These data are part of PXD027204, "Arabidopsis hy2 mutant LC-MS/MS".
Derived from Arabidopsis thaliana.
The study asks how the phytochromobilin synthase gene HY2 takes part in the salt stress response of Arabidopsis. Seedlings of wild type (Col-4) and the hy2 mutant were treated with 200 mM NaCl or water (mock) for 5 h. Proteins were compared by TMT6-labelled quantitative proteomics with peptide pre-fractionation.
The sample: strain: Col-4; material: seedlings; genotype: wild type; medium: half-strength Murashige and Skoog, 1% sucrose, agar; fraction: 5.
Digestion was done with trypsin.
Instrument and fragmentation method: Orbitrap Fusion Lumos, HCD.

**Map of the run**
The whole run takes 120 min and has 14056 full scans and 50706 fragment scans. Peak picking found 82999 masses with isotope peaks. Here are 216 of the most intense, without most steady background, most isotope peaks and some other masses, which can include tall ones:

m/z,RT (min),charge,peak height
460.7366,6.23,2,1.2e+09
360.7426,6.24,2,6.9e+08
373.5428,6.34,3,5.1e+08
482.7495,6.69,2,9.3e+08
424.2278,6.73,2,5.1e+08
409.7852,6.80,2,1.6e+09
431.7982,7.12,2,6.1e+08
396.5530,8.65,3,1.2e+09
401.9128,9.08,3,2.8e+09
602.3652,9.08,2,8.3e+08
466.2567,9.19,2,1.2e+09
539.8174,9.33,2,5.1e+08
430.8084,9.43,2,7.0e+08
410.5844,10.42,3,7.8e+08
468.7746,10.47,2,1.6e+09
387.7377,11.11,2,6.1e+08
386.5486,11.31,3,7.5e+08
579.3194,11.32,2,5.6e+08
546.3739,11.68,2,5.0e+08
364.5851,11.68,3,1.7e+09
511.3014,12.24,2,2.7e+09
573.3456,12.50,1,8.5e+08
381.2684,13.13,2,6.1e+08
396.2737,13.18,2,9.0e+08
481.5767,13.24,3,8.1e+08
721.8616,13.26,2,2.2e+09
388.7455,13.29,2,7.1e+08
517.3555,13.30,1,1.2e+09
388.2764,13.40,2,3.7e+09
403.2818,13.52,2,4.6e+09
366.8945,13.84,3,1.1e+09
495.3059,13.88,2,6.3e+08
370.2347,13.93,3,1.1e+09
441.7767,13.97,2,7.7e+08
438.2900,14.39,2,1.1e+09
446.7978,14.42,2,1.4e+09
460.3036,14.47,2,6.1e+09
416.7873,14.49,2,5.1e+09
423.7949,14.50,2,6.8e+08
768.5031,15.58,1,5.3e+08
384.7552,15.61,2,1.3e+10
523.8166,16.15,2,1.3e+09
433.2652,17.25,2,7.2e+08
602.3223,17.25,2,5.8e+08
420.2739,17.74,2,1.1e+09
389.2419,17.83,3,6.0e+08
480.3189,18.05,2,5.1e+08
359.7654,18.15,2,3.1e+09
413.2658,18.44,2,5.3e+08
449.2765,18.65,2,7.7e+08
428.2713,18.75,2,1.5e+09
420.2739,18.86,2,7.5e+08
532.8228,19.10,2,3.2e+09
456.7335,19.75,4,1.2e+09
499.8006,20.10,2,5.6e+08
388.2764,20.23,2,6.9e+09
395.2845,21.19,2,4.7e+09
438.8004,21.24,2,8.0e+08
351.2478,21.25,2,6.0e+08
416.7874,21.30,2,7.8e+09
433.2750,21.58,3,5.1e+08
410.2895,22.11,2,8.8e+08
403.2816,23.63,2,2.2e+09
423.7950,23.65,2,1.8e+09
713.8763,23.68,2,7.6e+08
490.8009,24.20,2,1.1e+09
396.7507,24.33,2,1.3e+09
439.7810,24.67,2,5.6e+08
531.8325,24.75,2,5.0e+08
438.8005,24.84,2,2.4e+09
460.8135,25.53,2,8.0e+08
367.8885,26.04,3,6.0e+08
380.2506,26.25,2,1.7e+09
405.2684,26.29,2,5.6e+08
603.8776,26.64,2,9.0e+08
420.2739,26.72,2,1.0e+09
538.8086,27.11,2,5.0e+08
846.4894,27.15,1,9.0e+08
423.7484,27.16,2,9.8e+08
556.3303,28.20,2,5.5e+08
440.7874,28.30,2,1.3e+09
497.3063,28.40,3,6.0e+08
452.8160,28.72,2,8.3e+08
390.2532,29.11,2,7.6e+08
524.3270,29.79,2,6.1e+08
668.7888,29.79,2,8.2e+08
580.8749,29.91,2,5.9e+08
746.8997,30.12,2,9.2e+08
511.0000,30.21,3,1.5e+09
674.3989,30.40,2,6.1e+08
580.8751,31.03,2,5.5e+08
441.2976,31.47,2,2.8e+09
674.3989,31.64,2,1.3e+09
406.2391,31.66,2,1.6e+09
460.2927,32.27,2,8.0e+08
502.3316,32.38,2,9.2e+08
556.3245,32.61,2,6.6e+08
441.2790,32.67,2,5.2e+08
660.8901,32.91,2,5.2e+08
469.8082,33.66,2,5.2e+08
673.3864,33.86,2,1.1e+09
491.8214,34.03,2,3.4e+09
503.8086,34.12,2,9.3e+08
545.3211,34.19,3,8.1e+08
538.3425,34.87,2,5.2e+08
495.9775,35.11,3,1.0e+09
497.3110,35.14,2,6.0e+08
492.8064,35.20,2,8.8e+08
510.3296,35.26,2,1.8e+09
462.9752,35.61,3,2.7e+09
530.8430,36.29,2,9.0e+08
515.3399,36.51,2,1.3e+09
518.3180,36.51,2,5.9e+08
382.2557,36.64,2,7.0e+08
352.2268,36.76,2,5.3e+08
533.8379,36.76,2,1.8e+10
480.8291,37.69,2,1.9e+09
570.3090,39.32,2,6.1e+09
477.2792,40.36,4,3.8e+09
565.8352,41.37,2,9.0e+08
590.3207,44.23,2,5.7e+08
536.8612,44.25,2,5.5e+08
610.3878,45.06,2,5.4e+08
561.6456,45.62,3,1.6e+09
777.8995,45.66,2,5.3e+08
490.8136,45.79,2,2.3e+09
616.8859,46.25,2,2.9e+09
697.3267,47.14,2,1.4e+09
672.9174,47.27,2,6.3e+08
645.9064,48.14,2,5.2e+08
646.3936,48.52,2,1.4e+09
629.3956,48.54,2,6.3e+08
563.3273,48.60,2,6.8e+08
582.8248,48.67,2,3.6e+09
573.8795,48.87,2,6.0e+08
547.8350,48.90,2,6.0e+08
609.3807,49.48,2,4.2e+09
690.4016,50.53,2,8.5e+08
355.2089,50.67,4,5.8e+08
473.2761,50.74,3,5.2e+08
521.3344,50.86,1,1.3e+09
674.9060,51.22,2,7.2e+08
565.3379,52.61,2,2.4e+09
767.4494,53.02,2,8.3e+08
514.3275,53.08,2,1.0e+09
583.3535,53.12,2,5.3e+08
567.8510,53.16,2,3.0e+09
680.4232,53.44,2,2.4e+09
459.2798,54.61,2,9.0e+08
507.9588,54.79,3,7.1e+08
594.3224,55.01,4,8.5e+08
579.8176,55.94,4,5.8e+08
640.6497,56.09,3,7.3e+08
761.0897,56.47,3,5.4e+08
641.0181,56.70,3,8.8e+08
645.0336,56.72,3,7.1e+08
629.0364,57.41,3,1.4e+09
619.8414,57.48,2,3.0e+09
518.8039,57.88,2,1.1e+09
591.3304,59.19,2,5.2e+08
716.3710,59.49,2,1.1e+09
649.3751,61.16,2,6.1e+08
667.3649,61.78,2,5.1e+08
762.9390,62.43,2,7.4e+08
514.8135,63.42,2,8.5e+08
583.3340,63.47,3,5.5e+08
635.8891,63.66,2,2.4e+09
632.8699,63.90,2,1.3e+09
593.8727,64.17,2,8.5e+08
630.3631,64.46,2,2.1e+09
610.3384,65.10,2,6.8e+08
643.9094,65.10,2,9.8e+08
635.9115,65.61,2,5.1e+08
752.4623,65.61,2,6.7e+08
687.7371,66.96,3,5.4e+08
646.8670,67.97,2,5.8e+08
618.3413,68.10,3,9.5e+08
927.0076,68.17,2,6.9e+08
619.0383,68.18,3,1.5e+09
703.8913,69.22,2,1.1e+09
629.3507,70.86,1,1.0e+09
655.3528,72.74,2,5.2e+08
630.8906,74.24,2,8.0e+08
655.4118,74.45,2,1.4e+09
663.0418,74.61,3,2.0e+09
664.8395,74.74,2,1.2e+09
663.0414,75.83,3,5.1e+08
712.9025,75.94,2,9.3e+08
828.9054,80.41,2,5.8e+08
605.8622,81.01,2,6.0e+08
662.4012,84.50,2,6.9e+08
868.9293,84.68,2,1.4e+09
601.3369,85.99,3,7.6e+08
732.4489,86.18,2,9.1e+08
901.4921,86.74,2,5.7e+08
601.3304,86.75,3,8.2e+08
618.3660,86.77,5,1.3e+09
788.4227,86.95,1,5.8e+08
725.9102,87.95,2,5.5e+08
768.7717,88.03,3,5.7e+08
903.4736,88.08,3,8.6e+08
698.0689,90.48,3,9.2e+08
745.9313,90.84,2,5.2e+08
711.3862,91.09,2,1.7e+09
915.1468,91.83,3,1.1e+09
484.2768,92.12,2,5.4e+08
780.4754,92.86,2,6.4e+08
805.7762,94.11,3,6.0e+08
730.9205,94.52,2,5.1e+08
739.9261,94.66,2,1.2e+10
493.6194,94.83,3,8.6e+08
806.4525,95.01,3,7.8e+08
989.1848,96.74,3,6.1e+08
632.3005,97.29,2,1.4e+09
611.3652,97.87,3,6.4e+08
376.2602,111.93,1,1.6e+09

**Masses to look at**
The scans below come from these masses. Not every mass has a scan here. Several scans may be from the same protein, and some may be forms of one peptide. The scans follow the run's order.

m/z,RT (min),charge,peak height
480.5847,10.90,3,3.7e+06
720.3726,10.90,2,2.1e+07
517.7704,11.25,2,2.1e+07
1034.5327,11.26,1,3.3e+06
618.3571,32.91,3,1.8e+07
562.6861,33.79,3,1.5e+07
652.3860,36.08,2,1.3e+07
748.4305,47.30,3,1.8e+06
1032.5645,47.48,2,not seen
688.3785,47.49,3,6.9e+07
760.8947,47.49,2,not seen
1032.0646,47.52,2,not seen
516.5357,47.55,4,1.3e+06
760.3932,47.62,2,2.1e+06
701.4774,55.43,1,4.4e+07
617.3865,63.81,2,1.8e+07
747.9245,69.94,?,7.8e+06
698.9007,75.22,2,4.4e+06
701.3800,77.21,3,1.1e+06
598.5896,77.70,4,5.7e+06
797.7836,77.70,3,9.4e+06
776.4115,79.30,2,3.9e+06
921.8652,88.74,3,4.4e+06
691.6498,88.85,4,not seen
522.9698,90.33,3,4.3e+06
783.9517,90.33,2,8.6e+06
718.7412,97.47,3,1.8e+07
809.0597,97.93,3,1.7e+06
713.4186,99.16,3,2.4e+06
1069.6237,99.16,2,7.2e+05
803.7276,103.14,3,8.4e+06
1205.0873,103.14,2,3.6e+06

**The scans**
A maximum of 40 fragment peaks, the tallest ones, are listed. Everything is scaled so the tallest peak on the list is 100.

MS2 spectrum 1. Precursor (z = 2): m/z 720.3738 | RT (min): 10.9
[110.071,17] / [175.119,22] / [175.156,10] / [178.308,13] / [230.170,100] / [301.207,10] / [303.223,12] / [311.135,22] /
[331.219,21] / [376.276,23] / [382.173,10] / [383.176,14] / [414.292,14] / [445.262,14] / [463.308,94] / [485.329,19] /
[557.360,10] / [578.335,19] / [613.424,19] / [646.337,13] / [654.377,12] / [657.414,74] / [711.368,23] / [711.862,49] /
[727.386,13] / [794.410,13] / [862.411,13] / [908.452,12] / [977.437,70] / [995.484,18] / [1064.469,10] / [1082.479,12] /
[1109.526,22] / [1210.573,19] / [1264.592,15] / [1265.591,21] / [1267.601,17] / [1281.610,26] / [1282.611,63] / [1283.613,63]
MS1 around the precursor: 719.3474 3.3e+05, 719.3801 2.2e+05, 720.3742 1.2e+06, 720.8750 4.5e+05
Proposed peptide: [TMT6plex]-TNSNSEDSK[TMT6plex]
How sure: 99%
Assignments: 230.17 tag ion; 303.22 a1; 331.22 b1; 376.28 y1; 445.26 b2; 463.31 y2; 578.34 y3; 646.34 b4; 711.37 precursor-H2O^2+; 711.86 precursor-NH3^2+; 794.41 y5; 862.41 b6; 908.45 y6; 977.44 b7; 995.48 y7; 1064.47 b8; 1109.53 y8

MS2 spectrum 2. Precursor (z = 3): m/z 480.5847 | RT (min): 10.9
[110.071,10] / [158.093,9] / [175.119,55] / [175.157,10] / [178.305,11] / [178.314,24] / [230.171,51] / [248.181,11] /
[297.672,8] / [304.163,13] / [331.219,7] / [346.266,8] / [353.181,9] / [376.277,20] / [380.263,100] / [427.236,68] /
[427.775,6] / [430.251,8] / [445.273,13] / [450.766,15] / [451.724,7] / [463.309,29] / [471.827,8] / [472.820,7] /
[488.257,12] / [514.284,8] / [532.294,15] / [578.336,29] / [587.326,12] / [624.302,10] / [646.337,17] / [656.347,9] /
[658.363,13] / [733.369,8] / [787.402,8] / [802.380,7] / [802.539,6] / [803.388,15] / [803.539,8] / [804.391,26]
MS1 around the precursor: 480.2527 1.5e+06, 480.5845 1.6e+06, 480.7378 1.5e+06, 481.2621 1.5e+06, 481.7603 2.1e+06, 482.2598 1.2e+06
Same neutral mass as scan 1, in a different charge state and at about the same time. Recurring here: scan 1's b1, b4, y1, y2 and y3.
Proposed peptide: [TMT6plex]-TNSNSEDSK[TMT6plex]
How sure: 99%
Assignments: 230.17 tag ion; 331.22 b1; 376.28 y1; 463.31 y2; 514.28 b3-H2O; 532.29 b3; 578.34 y3; 646.34 b4; 733.37 b5

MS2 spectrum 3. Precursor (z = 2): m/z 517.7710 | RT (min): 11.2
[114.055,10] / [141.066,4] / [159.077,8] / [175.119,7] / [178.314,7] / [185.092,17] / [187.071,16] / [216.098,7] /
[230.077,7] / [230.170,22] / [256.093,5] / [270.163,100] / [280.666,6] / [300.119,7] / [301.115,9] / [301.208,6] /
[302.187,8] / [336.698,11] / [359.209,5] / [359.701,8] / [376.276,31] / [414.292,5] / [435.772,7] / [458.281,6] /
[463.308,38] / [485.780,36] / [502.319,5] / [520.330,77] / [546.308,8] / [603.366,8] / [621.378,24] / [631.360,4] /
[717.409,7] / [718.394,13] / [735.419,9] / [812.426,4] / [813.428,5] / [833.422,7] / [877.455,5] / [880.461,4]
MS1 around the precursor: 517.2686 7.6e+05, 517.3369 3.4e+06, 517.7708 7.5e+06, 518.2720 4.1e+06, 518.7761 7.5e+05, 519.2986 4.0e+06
Proposed peptide: [Acetyl]-AADNTGSK[TMT6plex]
How sure: 99%
Assignments: 114.06 b1; 141.07 internal-TG-H2O; 159.08 internal-TG; 185.09 b2; 187.07 internal-AD; 216.10 internal-NT; 230.08 internal-DN; 230.17 tag ion; 300.12 b3; 301.12 internal-ADN; 302.19 y4-H2O^2+; 359.21 y5-H2O^2+; 359.70 y5-NH3^2+; 376.28 y1; 463.31 y2; 502.32 y3-H2O; 520.33 y3; 603.37 y4-H2O; 621.38 y4; 717.41 y5-H2O; 718.39 y5-NH3; 735.42 y5; 833.42 y6-NH3

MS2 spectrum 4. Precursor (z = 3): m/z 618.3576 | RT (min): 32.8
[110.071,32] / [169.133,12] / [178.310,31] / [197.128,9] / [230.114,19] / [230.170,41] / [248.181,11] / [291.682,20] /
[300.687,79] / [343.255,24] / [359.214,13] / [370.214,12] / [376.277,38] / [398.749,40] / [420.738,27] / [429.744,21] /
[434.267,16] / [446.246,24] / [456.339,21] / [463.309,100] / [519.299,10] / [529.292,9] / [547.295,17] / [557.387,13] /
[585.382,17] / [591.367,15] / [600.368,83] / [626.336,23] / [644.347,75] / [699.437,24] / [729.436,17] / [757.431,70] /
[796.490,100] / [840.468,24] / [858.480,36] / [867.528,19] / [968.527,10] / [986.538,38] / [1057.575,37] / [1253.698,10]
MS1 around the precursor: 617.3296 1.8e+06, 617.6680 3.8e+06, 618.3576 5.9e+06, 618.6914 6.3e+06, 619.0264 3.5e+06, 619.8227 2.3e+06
Proposed peptide: [TMT6plex]-ESPTITQAPVHSK[TMT6plex]
How sure: 99%
Assignments: 110.07 Imm-H; 169.13 internal-PV-CO; 197.13 internal-PV; 230.11 internal-TQ; 230.17 tag ion; 291.68 y3-H2O^2+; 300.69 y3^2+; 359.21 b1; 376.28 y1; 398.75 y5^2+; 434.27 y6^2+; 446.25 b2; 463.31 y2; 600.37 y3; 626.34 b4-H2O; 644.35 b4; 699.44 y4; 729.44 a5; 757.43 b5; 796.49 y5; 840.47 b6-H2O; 858.48 b6; 867.53 y6; 968.53 b7-H2O; 986.54 b7; 1057.58 b8; 1253.70 b10

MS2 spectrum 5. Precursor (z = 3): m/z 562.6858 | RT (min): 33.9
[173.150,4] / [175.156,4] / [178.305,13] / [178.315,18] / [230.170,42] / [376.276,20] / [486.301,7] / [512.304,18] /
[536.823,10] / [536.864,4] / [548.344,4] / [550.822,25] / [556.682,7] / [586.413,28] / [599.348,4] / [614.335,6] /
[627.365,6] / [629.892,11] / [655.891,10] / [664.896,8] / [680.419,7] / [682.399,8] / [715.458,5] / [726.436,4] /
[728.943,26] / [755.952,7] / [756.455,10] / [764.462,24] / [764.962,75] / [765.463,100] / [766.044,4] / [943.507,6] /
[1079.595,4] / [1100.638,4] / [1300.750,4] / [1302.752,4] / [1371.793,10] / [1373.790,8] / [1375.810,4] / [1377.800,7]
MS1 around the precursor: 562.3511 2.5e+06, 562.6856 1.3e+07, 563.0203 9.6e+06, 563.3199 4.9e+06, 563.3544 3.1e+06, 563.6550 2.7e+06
Proposed peptide: [TMT6plex]-PTGEK[TMT6plex]EPLK[TMT6plex]
How sure: 99%
Assignments: 230.17 tag ion; 376.28 y1; 486.30 b5^2+; 536.86 y5^2+; 550.82 b6^2+; 556.68 precursor-H2O^3+; 586.41 y3; 599.35 b7^2+; 614.34 b4; 629.89 y7^2+; 655.89 b8^2+; 680.42 y8^2+; 715.46 y4; 1100.64 b6

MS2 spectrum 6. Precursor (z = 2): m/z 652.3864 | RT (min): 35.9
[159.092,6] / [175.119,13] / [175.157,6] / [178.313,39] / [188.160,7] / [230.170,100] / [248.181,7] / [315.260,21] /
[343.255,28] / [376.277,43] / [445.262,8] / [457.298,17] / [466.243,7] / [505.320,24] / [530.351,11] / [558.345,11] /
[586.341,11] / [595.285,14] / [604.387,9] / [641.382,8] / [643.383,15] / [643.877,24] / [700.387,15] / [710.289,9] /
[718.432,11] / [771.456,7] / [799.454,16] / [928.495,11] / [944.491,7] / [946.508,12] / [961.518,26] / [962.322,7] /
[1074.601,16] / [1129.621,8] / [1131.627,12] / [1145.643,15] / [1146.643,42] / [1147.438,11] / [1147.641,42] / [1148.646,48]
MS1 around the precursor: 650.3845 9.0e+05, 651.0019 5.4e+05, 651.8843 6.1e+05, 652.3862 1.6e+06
Proposed peptide: [TMT6plex]-LNENVEK[TMT6plex]
How sure: 99%
Assignments: 230.17 tag ion; 315.26 a1; 343.26 b1; 376.28 y1; 457.30 b2; 505.32 y2; 558.35 a3; 586.34 b3; 604.39 y3; 643.38 precursor-H2O^2+; 643.88 precursor-NH3^2+; 700.39 b4; 718.43 y4; 771.46 a5; 799.45 b5; 928.50 b6; 944.49 y6-NH3; 961.52 y6

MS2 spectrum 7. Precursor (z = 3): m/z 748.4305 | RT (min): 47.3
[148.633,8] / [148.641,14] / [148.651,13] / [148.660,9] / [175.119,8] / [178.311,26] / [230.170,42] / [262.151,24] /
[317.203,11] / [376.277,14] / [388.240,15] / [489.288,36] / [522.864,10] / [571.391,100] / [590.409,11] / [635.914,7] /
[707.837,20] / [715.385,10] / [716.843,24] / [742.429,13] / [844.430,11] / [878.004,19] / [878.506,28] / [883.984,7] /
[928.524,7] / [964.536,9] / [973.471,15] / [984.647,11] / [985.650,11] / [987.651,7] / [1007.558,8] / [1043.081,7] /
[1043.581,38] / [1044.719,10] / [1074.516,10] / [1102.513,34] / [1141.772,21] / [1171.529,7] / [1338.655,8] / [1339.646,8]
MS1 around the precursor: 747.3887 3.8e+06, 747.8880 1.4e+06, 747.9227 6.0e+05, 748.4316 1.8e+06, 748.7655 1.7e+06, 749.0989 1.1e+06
Proposed peptide: [TMT6plex]-SATPEEEEPPK[TMT6plex]LTK[TMT6plex]
How sure: 99%
Assignments: 230.17 tag ion; 317.20 b1; 376.28 y1; 388.24 b2; 489.29 b3; 522.86 y5^2+; 571.39 y6^2+; 590.41 y3; 635.91 y7^2+; 715.39 b5; 742.43 precursor-H2O^3+; 844.43 b6; 878.00 y11^2+; 878.51 y11^2+ isotope; 883.98 b12^2+; 928.52 y12^2+; 973.47 b7; 1044.72 y5; 1074.52 a8; 1102.51 b8; 1141.77 y6

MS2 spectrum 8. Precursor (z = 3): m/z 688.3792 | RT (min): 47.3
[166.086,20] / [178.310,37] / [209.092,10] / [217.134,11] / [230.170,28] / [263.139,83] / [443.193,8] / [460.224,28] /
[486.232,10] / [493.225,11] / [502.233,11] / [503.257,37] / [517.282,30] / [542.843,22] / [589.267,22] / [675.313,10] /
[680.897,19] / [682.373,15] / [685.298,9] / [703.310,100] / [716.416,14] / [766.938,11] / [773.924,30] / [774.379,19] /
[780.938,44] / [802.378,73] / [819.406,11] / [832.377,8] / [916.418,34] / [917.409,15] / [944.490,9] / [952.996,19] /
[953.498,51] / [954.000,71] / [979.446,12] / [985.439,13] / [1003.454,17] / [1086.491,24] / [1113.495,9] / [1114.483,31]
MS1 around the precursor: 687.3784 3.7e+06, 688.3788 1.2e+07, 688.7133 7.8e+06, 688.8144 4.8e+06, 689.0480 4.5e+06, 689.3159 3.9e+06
Proposed peptide: [TMT6plex]-SAEPIK[TMT6plex]FEAEPSSGR
How sure: 90%
Assignments: 230.17 tag ion; 486.23 y5-NH3; 503.26 y5; 517.28 b3; 542.84 b6^2+; 680.90 b8^2+; 682.37 precursor-H2O^3+; 716.42 b9^2+; 773.92 y12^2+; 780.94 b10^2+; 832.38 y8; 979.45 y9

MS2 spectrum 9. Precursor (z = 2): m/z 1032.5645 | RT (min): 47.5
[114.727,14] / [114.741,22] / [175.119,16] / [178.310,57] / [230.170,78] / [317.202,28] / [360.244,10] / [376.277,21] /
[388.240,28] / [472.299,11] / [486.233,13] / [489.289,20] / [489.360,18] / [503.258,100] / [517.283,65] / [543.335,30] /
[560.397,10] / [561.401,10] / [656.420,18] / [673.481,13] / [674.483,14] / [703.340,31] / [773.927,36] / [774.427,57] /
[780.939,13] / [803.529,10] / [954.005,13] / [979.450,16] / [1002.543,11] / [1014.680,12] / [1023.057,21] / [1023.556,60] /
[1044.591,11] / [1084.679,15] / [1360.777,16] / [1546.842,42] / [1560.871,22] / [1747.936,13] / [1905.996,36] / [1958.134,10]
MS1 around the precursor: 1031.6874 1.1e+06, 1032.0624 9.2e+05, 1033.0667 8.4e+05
Proposed peptide: [TMT6plex]-SAEPIK[TMT6plex]FEAEPSSGR with an M+1 precursor
How sure: 99%
Assignments: 175.12 y1; 230.17 tag ion; 317.20 b1; 360.24 a2; 388.24 b2; 486.23 y5-NH3; 489.29 a3; 503.26 y5; 517.28 b3; 703.34 y7; 773.93 y12^2+; 774.43 y12^2+ isotope; 780.94 b10^2+; 979.45 y9; 1023.06 precursor-H2O^2+; 1023.56 precursor-NH3^2+; 1084.68 b6; 1546.84 y12; 1560.87 b10

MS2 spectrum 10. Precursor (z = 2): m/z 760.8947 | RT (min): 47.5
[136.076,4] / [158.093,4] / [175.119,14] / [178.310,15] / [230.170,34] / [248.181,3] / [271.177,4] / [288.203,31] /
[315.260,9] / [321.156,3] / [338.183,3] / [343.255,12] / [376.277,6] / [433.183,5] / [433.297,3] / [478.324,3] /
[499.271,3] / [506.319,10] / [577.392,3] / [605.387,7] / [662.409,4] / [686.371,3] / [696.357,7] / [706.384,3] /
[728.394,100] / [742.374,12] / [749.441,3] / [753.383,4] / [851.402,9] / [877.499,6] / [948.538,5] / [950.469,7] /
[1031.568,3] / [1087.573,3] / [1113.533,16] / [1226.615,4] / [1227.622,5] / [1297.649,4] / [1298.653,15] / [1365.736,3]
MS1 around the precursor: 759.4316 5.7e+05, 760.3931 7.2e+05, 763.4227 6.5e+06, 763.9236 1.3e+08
Proposed peptide: [TMT6plex]-LYVGSQAM[Oxidation]SYR with an M+1 precursor
How sure: 99%
Assignments: 136.08 Imm-Y; 158.09 y1-NH3; 175.12 y1; 230.17 tag ion; 315.26 a1; 321.16 y2-NH3; 338.18 y2; 343.26 b1; 478.32 a2; 506.32 b2; 577.39 a3; 605.39 b3; 662.41 b4; 728.39 precursor-CH4SO^2+; 749.44 b5; 851.40 y8-CH4SO; 877.50 b6; 948.54 b7; 950.47 y9-CH4SO; 1031.57 b8-CH4SO; 1113.53 y10-CH4SO

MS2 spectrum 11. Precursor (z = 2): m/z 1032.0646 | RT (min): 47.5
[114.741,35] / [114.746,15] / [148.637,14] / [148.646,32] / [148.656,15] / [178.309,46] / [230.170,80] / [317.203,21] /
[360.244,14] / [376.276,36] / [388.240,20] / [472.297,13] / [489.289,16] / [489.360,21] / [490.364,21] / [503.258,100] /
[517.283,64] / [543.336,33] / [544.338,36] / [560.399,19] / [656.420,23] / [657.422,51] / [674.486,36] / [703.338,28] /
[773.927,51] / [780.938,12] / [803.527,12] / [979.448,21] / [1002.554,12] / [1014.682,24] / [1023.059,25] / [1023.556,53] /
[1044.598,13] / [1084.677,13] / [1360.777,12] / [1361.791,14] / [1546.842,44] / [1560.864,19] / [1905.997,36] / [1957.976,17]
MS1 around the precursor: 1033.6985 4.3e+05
The same neutral mass as scan 8, at another charge and at about the same time. Shared peaks include scan 8's b3, b10^2+, y5, y9 and y12^2+.
Proposed peptide: [TMT6plex]-SAEPIK[TMT6plex]FEAEPSSGR
How sure: 90%
Assignments: 230.17 tag ion; 317.20 b1; 360.24 a2; 388.24 b2; 489.29 a3; 503.26 y5; 517.28 b3; 703.34 y7; 773.93 y12^2+; 780.94 b10^2+; 979.45 y9; 1023.06 precursor-H2O^2+; 1023.56 precursor-NH3^2+; 1084.68 b6; 1360.78 b8; 1361.79 b8 isotope; 1546.84 y12; 1560.86 b10

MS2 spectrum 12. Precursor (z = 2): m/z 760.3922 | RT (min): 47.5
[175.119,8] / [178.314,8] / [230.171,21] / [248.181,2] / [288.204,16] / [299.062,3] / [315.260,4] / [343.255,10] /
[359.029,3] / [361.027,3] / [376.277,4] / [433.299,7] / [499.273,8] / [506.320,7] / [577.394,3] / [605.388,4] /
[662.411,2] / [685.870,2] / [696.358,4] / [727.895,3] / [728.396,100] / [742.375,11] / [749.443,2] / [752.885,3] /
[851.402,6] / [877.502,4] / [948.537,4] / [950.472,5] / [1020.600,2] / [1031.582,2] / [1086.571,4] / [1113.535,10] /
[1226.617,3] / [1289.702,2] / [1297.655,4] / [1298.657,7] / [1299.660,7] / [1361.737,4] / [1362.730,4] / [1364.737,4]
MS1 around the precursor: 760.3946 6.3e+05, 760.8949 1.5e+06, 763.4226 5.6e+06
Proposed peptide: [TMT6plex]-LYVGSQAM[Oxidation]SYR
How sure: 99%
Assignments: 175.12 y1; 230.17 tag ion; 315.26 a1; 343.26 b1; 506.32 b2; 577.39 a3; 605.39 b3; 662.41 b4; 728.40 precursor-CH4SO^2+; 749.44 b5; 851.40 y8-CH4SO; 877.50 b6; 948.54 b7; 950.47 y9-CH4SO; 1031.58 b8-CH4SO; 1113.54 y10-CH4SO

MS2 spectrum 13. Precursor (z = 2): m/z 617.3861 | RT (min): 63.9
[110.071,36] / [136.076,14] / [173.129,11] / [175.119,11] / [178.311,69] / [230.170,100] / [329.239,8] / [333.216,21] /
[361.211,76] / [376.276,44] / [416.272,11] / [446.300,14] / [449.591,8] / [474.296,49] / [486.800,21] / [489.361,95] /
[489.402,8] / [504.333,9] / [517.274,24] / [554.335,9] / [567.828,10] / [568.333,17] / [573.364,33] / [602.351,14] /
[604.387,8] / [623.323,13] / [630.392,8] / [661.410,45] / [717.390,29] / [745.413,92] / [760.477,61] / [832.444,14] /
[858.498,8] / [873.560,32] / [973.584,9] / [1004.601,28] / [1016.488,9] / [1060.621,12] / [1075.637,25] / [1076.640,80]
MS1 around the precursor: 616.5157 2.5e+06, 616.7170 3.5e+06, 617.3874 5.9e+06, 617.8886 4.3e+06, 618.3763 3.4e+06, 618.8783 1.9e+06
Proposed peptide: [TMT6plex]-MIVGDIK[TMT6plex]
How sure: 99%
Assignments: 230.17 tag ion; 333.22 a1; 361.21 b1; 376.28 y1; 446.30 a2; 474.30 b2; 489.36 y2; 573.36 b3; 604.39 y3; 630.39 b4; 661.41 y4; 745.41 b5; 760.48 y5; 858.50 b6; 873.56 y6

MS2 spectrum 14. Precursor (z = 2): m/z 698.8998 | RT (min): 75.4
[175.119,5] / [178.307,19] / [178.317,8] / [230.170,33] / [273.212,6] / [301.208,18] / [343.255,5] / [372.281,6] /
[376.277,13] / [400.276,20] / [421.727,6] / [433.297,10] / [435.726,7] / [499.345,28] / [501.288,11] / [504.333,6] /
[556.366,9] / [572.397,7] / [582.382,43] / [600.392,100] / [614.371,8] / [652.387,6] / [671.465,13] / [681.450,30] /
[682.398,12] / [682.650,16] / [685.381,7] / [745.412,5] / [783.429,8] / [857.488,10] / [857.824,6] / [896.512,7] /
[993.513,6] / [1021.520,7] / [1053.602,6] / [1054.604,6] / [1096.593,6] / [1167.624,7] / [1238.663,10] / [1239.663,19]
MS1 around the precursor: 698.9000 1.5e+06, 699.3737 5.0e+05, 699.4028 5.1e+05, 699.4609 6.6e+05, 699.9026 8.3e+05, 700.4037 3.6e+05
Proposed peptide: [TMT6plex]-AAELMFEK[TMT6plex]
How sure: 99%
Assignments: 230.17 tag ion; 273.21 a1; 301.21 b1; 376.28 y1; 501.29 b3; 614.37 b4; 652.39 y3; 745.41 b5; 783.43 y4; 896.51 y5; 1021.52 b7; 1096.59 y7

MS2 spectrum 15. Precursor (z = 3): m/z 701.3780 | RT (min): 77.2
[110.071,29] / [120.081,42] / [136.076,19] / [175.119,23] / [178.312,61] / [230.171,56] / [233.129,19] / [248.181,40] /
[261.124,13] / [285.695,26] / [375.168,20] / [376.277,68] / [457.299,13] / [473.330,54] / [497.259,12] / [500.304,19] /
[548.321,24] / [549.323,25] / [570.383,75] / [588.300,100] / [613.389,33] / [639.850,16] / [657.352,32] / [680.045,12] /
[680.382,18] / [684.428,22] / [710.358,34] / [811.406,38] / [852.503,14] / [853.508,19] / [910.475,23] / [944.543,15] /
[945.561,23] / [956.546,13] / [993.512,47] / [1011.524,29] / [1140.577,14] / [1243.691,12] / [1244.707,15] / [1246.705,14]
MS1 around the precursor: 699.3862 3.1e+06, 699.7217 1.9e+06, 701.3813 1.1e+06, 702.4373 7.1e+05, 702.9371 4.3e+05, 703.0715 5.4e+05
Proposed peptide: [TMT6plex]-STYETVTFPYNPPK[TMT6plex]
How sure: 99%
Assignments: 120.08 Imm-F; 136.08 Imm-Y; 230.17 tag ion; 233.13 internal-PY-CO; 261.12 internal-PY; 285.70 y3^2+; 375.17 internal-PYN; 376.28 y1; 473.33 y2; 570.38 y3; 684.43 y4; 710.36 b4; 811.41 b5; 910.48 b6; 944.54 y6; 993.51 b7-H2O; 1011.52 b7; 1140.58 b8-H2O

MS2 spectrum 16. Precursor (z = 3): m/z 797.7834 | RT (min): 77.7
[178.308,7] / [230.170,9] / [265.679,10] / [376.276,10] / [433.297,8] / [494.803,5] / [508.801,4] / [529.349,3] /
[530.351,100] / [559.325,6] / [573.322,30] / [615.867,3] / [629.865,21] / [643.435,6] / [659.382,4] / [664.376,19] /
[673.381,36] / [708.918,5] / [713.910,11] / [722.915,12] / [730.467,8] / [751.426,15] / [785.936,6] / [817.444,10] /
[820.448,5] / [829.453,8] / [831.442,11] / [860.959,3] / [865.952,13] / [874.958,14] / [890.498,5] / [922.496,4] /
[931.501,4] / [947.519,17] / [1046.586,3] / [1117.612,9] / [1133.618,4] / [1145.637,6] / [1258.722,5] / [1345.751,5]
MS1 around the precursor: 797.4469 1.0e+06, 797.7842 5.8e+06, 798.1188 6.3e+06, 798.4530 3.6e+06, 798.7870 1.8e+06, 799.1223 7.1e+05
Proposed peptide: [TMT6plex]-EK[TMT6plex]NWELSVGC[Carbamidomethyl]SIPGK[TMT6plex]
How sure: 98%
Assignments: 230.17 tag ion; 265.68 y3^2+; 376.28 y1; 433.30 y2; 508.80 b4^2+; 530.35 y3; 573.32 b5^2+; 629.87 b6^2+; 643.44 y4; 664.38 b7-H2O^2+; 673.38 b7^2+; 713.91 b8-H2O^2+; 722.92 b8^2+; 730.47 y5; 751.43 b9^2+; 831.44 b10^2+; 865.95 b11-H2O^2+; 874.96 b11^2+; 890.50 y6; 922.50 b12-H2O^2+; 931.50 b12^2+; 947.52 y7; 1046.59 y8; 1133.62 y9; 1145.64 b5; 1258.72 b6; 1345.75 b7

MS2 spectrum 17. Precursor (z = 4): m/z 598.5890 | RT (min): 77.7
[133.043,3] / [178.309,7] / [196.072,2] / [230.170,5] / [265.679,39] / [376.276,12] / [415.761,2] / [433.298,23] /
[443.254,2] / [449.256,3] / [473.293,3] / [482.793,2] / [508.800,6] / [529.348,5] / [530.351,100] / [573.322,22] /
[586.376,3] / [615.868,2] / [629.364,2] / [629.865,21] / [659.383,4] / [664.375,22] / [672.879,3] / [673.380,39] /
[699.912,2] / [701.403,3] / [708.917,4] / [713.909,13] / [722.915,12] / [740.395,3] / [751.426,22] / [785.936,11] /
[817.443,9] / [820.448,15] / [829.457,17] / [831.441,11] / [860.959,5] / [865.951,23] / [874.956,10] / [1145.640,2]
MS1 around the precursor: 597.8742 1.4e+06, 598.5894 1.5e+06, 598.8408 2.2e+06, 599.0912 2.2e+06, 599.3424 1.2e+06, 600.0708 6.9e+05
The same neutral mass as scan 16, in a different charge state and at about the same time. Recurring here: scan 16's b8^2+, b9^2+, b10^2+, b11^2+, y1, y2, y3 and y3^2+.
Proposed peptide: [TMT6plex]-EK[TMT6plex]NWELSVGC[Carbamidomethyl]SIPGK[TMT6plex]
How sure: 99%
Assignments: 133.04 Imm-C(cam); 230.17 tag ion; 265.68 y3^2+; 376.28 y1; 415.76 b3^2+; 433.30 y2; 508.80 b4^2+; 530.35 y3; 573.32 b5^2+; 629.87 b6^2+; 664.38 b7-H2O^2+; 673.38 b7^2+; 713.91 b8-H2O^2+; 722.92 b8^2+; 751.43 b9^2+; 831.44 b10^2+; 865.95 b11-H2O^2+; 874.96 b11^2+; 1145.64 b5

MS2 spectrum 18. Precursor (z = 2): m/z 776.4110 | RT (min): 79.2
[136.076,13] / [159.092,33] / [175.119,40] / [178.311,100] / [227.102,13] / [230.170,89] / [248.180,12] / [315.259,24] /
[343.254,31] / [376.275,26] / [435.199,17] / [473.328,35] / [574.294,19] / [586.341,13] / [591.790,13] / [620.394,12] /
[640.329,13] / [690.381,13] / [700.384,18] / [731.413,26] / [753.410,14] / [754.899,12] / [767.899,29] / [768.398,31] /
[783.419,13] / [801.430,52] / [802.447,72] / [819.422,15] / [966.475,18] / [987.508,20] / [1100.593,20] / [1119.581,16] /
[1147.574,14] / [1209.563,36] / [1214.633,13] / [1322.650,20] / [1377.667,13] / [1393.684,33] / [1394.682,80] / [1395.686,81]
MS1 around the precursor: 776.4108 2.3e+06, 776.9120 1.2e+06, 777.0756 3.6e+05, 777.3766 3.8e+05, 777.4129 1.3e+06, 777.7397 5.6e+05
Proposed peptide: [TMT6plex]-LNENTWLNYR
How sure: 99%
Assignments: 136.08 Imm-Y; 159.09 Imm-W; 175.12 y1; 230.17 tag ion; 315.26 a1; 343.25 b1; 435.20 y3-NH3; 586.34 b3; 700.38 b4; 767.90 precursor-NH3^2+; 768.40 precursor-NH3^2+ isotope; 783.42 b5-H2O; 801.43 b5; 966.48 y7; 987.51 b6; 1100.59 b7; 1209.56 y9; 1214.63 b8

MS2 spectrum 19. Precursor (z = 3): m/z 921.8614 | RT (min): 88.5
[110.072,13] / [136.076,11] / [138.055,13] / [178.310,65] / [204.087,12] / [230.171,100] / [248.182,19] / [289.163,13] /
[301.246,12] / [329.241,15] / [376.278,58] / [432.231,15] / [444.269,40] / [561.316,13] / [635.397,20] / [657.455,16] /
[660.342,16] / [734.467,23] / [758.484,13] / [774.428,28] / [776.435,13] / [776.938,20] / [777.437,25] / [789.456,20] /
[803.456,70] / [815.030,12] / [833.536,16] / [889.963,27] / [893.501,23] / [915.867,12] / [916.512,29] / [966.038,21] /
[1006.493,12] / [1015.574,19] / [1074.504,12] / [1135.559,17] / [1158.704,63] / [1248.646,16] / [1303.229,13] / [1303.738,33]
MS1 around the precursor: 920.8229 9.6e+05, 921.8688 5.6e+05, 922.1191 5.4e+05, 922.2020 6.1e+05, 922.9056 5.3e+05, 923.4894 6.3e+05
Proposed peptide: [TMT6plex]-VDFENATEIK[TMT6plex]PEVVVSATK[TMT6plex]
How sure: 99%
Assignments: 230.17 tag ion; 301.25 a1; 329.24 b1; 376.28 y1; 444.27 b2; 635.40 y4; 734.47 y5; 758.48 y10^2+; 803.46 b10^2+; 815.03 y11^2+; 833.54 y6; 915.87 precursor-H2O^3+; 916.51 b12^2+; 966.04 b13^2+; 1015.57 b14^2+; 1135.56 b8; 1158.70 y9; 1248.65 b9

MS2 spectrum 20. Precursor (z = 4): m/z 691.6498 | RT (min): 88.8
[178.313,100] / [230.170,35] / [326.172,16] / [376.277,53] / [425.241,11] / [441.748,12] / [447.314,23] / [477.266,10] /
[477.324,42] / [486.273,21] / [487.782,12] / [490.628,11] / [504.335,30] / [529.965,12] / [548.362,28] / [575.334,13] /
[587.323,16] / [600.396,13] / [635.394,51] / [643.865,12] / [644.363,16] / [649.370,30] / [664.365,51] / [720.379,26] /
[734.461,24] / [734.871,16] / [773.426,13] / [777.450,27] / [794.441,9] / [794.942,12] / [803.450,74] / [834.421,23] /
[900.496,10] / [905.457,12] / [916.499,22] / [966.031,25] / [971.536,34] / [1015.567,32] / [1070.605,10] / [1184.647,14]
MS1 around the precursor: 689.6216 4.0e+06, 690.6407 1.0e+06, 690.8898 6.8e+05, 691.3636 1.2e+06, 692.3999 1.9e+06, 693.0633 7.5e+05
Same neutral mass as scan 19, in a different charge state and at about the same time. The peaks in common include scan 19's b10^2+, b12^2+, b13^2+, b14^2+, y1, y4 and y5.
Proposed peptide: [TMT6plex]-VDFENATEIK[TMT6plex]PEVVVSATK[TMT6plex]
How sure: 99%
Assignments: 230.17 tag ion; 326.17 internal-PEV; 376.28 y1; 425.24 internal-PEVV; 477.32 y2; 548.36 y3; 600.40 internal-EIK[TMT6plex]; 635.39 y4; 720.38 b4; 734.46 y5; 794.44 b10-H2O^2+; 794.94 b10-NH3^2+; 803.45 b10^2+; 834.42 b5; 905.46 b6; 916.50 b12^2+; 966.03 b13^2+; 1015.57 b14^2+
Probably mixed in: [TMT6plex]-LQAQTEAVNLLC[Carbamidomethyl]GAK[TMT6plex], 3+, precursor 692.06. Ions: 447.31 y2; 504.34 y3; 664.37 y4; 777.45 y5; 900.50 b6; 971.54 b7; 1070.61 b8; 1184.65 b9

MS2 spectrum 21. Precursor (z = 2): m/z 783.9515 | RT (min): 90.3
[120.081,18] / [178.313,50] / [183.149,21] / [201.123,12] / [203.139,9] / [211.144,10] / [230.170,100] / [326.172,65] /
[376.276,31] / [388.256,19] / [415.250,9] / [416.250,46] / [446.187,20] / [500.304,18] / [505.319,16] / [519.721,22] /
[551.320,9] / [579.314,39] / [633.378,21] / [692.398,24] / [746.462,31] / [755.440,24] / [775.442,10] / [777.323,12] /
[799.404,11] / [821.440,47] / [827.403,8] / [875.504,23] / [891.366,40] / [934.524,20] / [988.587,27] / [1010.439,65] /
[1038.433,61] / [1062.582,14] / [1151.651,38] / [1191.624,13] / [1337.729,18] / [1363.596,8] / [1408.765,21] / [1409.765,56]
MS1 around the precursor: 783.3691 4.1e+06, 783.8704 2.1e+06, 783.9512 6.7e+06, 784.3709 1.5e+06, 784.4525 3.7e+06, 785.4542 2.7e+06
Proposed peptide: [TMT6plex]-WYLELQEK[TMT6plex]
How sure: 99%
Assignments: 230.17 tag ion; 376.28 y1; 388.26 a1; 416.25 b1; 505.32 y2; 551.32 a2; 579.31 b2; 633.38 y3; 692.40 b3; 746.46 y4; 775.44 precursor-NH3^2+; 821.44 b4; 875.50 y5; 934.52 b5; 988.59 y6; 1062.58 b6; 1151.65 y7; 1191.62 b7

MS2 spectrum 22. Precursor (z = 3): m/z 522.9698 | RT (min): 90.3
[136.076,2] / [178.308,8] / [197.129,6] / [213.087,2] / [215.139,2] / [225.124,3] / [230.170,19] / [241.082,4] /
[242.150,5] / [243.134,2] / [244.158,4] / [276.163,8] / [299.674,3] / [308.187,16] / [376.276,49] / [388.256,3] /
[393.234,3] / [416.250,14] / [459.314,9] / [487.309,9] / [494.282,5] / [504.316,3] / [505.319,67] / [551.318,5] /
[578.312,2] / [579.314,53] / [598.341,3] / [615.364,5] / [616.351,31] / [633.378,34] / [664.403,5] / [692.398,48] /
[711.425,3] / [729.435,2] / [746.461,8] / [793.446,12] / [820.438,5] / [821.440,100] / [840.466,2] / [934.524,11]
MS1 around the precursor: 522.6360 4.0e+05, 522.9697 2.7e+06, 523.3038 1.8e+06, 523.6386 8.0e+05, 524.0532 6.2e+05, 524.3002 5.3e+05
Same neutral mass as scan 21, at another charge and at about the same time. Shared peaks include that scan's b2, b3, b4, b5, y1, y2, y3 and y4.
Proposed peptide: [TMT6plex]-WYLELQEK[TMT6plex]
How sure: 99%
Assignments: 136.08 Imm-Y; 215.14 internal-LE-CO; 225.12 internal-LE-H2O; 230.17 tag ion; 242.15 internal-LQ; 243.13 internal-LE; 244.16 y2-H2O^2+; 308.19 y3-H2O^2+; 376.28 y1; 388.26 a1; 416.25 b1; 487.31 y2-H2O; 505.32 y2; 551.32 a2; 579.31 b2; 615.36 y3-H2O; 616.35 y3-NH3; 633.38 y3; 664.40 a3; 692.40 b3; 729.44 y4-NH3; 746.46 y4; 793.45 a4; 821.44 b4; 934.52 b5

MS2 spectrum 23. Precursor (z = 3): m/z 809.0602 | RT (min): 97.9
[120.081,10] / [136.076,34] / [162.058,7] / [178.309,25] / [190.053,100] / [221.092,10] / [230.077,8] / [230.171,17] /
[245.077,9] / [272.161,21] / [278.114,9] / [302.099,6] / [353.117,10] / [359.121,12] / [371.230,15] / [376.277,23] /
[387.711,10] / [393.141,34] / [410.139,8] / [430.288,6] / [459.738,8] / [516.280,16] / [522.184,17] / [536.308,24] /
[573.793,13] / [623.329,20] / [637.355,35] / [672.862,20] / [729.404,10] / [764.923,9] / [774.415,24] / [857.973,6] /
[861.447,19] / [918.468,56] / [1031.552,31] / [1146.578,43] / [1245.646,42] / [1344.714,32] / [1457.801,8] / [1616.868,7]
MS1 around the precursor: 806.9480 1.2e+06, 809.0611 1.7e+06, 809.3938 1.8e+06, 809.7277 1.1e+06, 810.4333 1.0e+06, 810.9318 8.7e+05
Proposed peptide: [Acetyl]-M[Oxidation]YGGDEVSAIVVDLGSHTC[Carbamidomethyl]K[TMT6plex]
How sure: 99%
Assignments: 136.08 Imm-Y; 162.06 a1; 190.05 b1; 221.09 internal-YG; 230.08 internal-GGD; 230.17 tag ion; 245.08 internal-DE; 272.16 internal-SAI; 278.11 internal-YGG; 302.10 internal-GDE; 353.12 b2; 359.12 internal-GGDE; 371.23 internal-VSAI; 376.28 y1; 387.71 y4^2+; 393.14 internal-YGGD; 410.14 b3; 459.74 y6^2+; 516.28 y7^2+; 536.31 y2; 573.79 y8^2+; 623.33 y9^2+; 637.36 y3; 672.86 y10^2+; 729.40 y11^2+; 764.92 y12^2+; 774.42 y4; 857.97 y14^2+; 861.45 y5; 918.47 y6; 1031.55 y7; 1146.58 y8; 1245.65 y9; 1344.71 y10; 1457.80 y11

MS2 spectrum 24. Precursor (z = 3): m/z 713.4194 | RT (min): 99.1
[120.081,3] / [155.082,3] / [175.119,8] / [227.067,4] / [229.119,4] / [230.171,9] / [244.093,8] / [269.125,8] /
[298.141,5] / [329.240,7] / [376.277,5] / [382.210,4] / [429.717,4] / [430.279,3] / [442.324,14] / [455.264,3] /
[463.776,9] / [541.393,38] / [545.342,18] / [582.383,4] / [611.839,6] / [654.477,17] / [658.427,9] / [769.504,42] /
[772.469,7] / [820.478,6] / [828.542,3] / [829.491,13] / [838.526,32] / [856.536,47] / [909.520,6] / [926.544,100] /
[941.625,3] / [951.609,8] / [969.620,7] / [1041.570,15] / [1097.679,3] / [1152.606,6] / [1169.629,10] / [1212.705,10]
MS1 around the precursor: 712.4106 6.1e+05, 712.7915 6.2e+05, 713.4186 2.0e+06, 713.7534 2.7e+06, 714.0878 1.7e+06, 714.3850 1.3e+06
Proposed peptide: [TMT6plex]-VLVLDSIQDPGNLGTLVR
How sure: 99%
Assignments: 155.08 internal-PG; 175.12 y1; 229.12 internal-LD; 230.17 tag ion; 244.09 internal-QD; 269.13 internal-PGN; 329.24 b1; 382.21 internal-PGNL; 442.32 b2; 455.26 y9-NH3^2+; 463.78 y9^2+; 541.39 b3; 545.34 y5; 654.48 b4; 658.43 y6; 769.50 b5; 772.47 y7; 828.54 a6; 829.49 y8; 838.53 b6-H2O; 856.54 b6; 909.52 y9-NH3; 926.54 y9; 941.63 a7; 951.61 b7-H2O; 969.62 b7; 1041.57 y10; 1097.68 b8; 1152.61 y11-NH3; 1169.63 y11; 1212.71 b9

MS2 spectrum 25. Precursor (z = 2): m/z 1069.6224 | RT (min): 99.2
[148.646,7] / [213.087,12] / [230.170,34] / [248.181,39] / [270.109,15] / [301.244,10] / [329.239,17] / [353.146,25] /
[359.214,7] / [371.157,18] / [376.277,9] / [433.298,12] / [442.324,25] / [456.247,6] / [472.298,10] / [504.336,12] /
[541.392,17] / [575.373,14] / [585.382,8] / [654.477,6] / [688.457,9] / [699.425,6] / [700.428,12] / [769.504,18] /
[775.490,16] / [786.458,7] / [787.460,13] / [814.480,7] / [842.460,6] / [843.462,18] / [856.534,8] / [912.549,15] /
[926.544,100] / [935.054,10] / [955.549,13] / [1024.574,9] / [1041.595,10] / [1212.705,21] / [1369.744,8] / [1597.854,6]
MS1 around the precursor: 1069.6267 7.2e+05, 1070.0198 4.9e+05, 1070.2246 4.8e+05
Same neutral mass as scan 24, in a different charge state and at about the same time. Recurring here: scan 24's b1, b2, b3, b4, b5, b6, b9 and y9.
Proposed peptide: [TMT6plex]-VLVLDSIQDPGNLGTLVR
How sure: 90%
Assignments: 230.17 tag ion; 270.11 internal-DPG; 301.24 a1; 329.24 b1; 442.32 b2; 541.39 b3; 654.48 b4; 769.50 b5; 856.53 b6; 926.54 y9; 1212.71 b9; 1369.74 y13; 1597.85 y15

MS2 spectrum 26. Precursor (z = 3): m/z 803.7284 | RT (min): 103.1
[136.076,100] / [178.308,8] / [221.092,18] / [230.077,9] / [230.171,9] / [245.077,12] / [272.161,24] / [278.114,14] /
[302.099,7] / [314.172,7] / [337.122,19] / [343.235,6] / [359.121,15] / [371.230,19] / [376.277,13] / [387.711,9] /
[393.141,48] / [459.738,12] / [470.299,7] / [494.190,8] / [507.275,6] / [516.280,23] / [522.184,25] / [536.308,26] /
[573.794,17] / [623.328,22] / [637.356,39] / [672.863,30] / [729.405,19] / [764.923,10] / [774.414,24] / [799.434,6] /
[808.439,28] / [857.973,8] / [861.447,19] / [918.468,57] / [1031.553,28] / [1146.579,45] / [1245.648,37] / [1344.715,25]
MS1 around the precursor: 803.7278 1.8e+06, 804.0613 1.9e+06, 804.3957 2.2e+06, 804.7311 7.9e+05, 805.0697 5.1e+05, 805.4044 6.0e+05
Against scan 23, this peptide measures about 16.00 Da lighter. Recurring here: scan 23's y8^2+, y9, y9^2+, y10, y10^2+, y11^2+, y12^2+ and y14^2+. Moved by the same mass: that scan's b2 to 337.12.
Proposed peptide: [Acetyl]-MYGGDEVSAIVVDLGSHTC[Carbamidomethyl]K[TMT6plex]
How sure: 99%
Assignments: 136.08 Imm-Y; 221.09 internal-YG; 230.08 internal-GGD; 230.17 tag ion; 245.08 internal-DE; 272.16 internal-SAI; 278.11 internal-YGG; 302.10 internal-GDE; 314.17 internal-VVD; 337.12 b2; 359.12 internal-GGDE; 371.23 internal-VSAI; 376.28 y1; 387.71 y4^2+; 393.14 internal-YGGD; 459.74 y6^2+; 507.28 y7-H2O^2+; 516.28 y7^2+; 536.31 y2; 573.79 y8^2+; 623.33 y9^2+; 637.36 y3; 672.86 y10^2+; 729.41 y11^2+; 764.92 y12^2+; 774.41 y4; 799.43 y13-H2O^2+; 808.44 y13^2+; 857.97 y14^2+; 861.45 y5; 918.47 y6; 1031.55 y7; 1146.58 y8; 1245.65 y9; 1344.72 y10

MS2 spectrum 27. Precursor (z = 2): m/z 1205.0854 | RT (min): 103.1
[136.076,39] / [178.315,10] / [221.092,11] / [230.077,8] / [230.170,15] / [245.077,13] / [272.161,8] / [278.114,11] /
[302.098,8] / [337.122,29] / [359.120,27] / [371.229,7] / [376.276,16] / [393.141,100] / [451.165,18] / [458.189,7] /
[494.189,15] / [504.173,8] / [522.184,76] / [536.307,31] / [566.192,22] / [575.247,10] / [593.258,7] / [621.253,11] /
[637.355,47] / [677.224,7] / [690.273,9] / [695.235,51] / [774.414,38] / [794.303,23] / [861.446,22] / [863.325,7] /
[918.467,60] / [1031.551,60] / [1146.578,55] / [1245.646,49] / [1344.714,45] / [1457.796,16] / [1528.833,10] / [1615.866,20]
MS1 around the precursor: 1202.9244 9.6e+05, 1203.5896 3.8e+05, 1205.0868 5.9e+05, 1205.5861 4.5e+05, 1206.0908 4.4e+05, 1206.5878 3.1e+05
Same neutral mass as scan 26, in a different charge state and at about the same time. The peaks in common include that scan's y3, y4, y5, y6, y7, y8, y9 and y10.
Proposed peptide: [Acetyl]-MYGGDEVSAIVVDLGSHTC[Carbamidomethyl]K[TMT6plex]
How sure: 99%
Assignments: 136.08 Imm-Y; 221.09 internal-YG; 230.08 internal-GGD; 230.17 tag ion; 245.08 internal-DE; 272.16 internal-SAI; 278.11 internal-YGG; 302.10 internal-GDE; 337.12 b2; 359.12 internal-GGDE; 371.23 internal-VSAI; 376.28 y1; 393.14 internal-YGGD; 451.17 b4; 536.31 y2; 566.19 b5; 637.36 y3; 677.22 b6-H2O; 695.24 b6; 774.41 y4; 794.30 b7; 861.45 y5; 863.33 b8-H2O; 918.47 y6; 1031.55 y7; 1146.58 y8; 1245.65 y9; 1344.71 y10; 1457.80 y11; 1528.83 y12; 1615.87 y13

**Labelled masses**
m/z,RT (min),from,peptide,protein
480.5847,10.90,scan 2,[TMT6plex]-TNSNSEDSK[TMT6plex],ARP4
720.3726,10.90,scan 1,[TMT6plex]-TNSNSEDSK[TMT6plex],ARP4
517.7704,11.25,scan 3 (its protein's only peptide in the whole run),[Acetyl]-AADNTGSK[TMT6plex],DCP5 (rests on one peptide)
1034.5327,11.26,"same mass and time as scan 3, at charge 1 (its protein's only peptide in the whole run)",[Acetyl]-AADNTGSK[TMT6plex],DCP5 (rests on one peptide)
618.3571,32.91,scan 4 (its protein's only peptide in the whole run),[TMT6plex]-ESPTITQAPVHSK[TMT6plex],hypothetical protein (A0A178WKB3) (rests on one peptide)
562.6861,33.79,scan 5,[TMT6plex]-PTGEK[TMT6plex]EPLK[TMT6plex],Uncharacterized protein (A0A384KXG3)
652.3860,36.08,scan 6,[TMT6plex]-LNENVEK[TMT6plex],F9H16.4
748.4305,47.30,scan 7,[TMT6plex]-SATPEEEEPPK[TMT6plex]LTK[TMT6plex],F9H16.4
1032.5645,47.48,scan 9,[TMT6plex]-SAEPIK[TMT6plex]FEAEPSSGR with an M+1 precursor,Uncharacterized protein (A0A384KXG3)
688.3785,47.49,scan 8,[TMT6plex]-SAEPIK[TMT6plex]FEAEPSSGR,Uncharacterized protein (A0A384KXG3)
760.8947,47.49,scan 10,[TMT6plex]-LYVGSQAM[Oxidation]SYR with an M+1 precursor,ARP4
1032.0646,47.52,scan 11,[TMT6plex]-SAEPIK[TMT6plex]FEAEPSSGR,Uncharacterized protein (A0A384KXG3)
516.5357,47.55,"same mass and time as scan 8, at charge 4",[TMT6plex]-SAEPIK[TMT6plex]FEAEPSSGR,Uncharacterized protein (A0A384KXG3)
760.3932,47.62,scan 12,[TMT6plex]-LYVGSQAM[Oxidation]SYR,ARP4
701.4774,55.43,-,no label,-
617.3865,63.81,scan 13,[TMT6plex]-MIVGDIK[TMT6plex],ARP4
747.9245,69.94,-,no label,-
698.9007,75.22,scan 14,[TMT6plex]-AAELMFEK[TMT6plex],ARP4
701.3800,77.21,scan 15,[TMT6plex]-STYETVTFPYNPPK[TMT6plex],Uncharacterized protein (A0A384KXG3)
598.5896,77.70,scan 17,[TMT6plex]-EK[TMT6plex]NWELSVGC[Carbamidomethyl]SIPGK[TMT6plex],AMY3
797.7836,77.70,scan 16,[TMT6plex]-EK[TMT6plex]NWELSVGC[Carbamidomethyl]SIPGK[TMT6plex],AMY3
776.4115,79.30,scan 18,[TMT6plex]-LNENTWLNYR,AMY3
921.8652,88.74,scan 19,[TMT6plex]-VDFENATEIK[TMT6plex]PEVVVSATK[TMT6plex],F9H16.4
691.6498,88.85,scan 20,[TMT6plex]-VDFENATEIK[TMT6plex]PEVVVSATK[TMT6plex],F9H16.4
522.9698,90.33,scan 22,[TMT6plex]-WYLELQEK[TMT6plex],AMY3
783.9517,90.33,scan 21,[TMT6plex]-WYLELQEK[TMT6plex],AMY3
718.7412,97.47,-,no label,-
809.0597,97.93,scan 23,[Acetyl]-M[Oxidation]YGGDEVSAIVVDLGSHTC[Carbamidomethyl]K[TMT6plex],ARP4 (or a close relative)
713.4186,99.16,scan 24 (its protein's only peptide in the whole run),[TMT6plex]-VLVLDSIQDPGNLGTLVR,F20D10.140 (rests on one peptide)
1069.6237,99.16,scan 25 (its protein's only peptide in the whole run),[TMT6plex]-VLVLDSIQDPGNLGTLVR,F20D10.140 (rests on one peptide)
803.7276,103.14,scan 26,[Acetyl]-MYGGDEVSAIVVDLGSHTC[Carbamidomethyl]K[TMT6plex],ARP4 (or a close relative)
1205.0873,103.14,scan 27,[Acetyl]-MYGGDEVSAIVVDLGSHTC[Carbamidomethyl]K[TMT6plex],ARP4 (or a close relative)

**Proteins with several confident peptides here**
- Scans 1, 2, 10, 12, 13, 14, 23, 26 and 27: 5 peptides of Actin-related protein 4 (ARP4, Q84M92). These scans cover residues 1-20, 55-63, 75-85, 143-150 and 261-267 of its 441 residues. 1 of the peptides could also come from a close relative.
- Scans 5, 8, 9, 11 and 15: 3 peptides of Uncharacterized protein (AXX17_At3g46660, A0A384KXG3). These scans cover residues 49-86 of its 145 residues.
- Scans 6, 7, 19 and 20: 3 peptides of F9H16.4 protein (F9H16.4, Q9SYP0). These scans cover residues 16-34, 231-237 and 1200-1213 of its 1498 residues.
- Scans 16, 17, 18, 21 and 22: 3 peptides of Alpha-amylase 3, chloroplastic (AMY3, Q94A41). These scans cover residues 109-123, 368-377 and 512-519 of its 887 residues.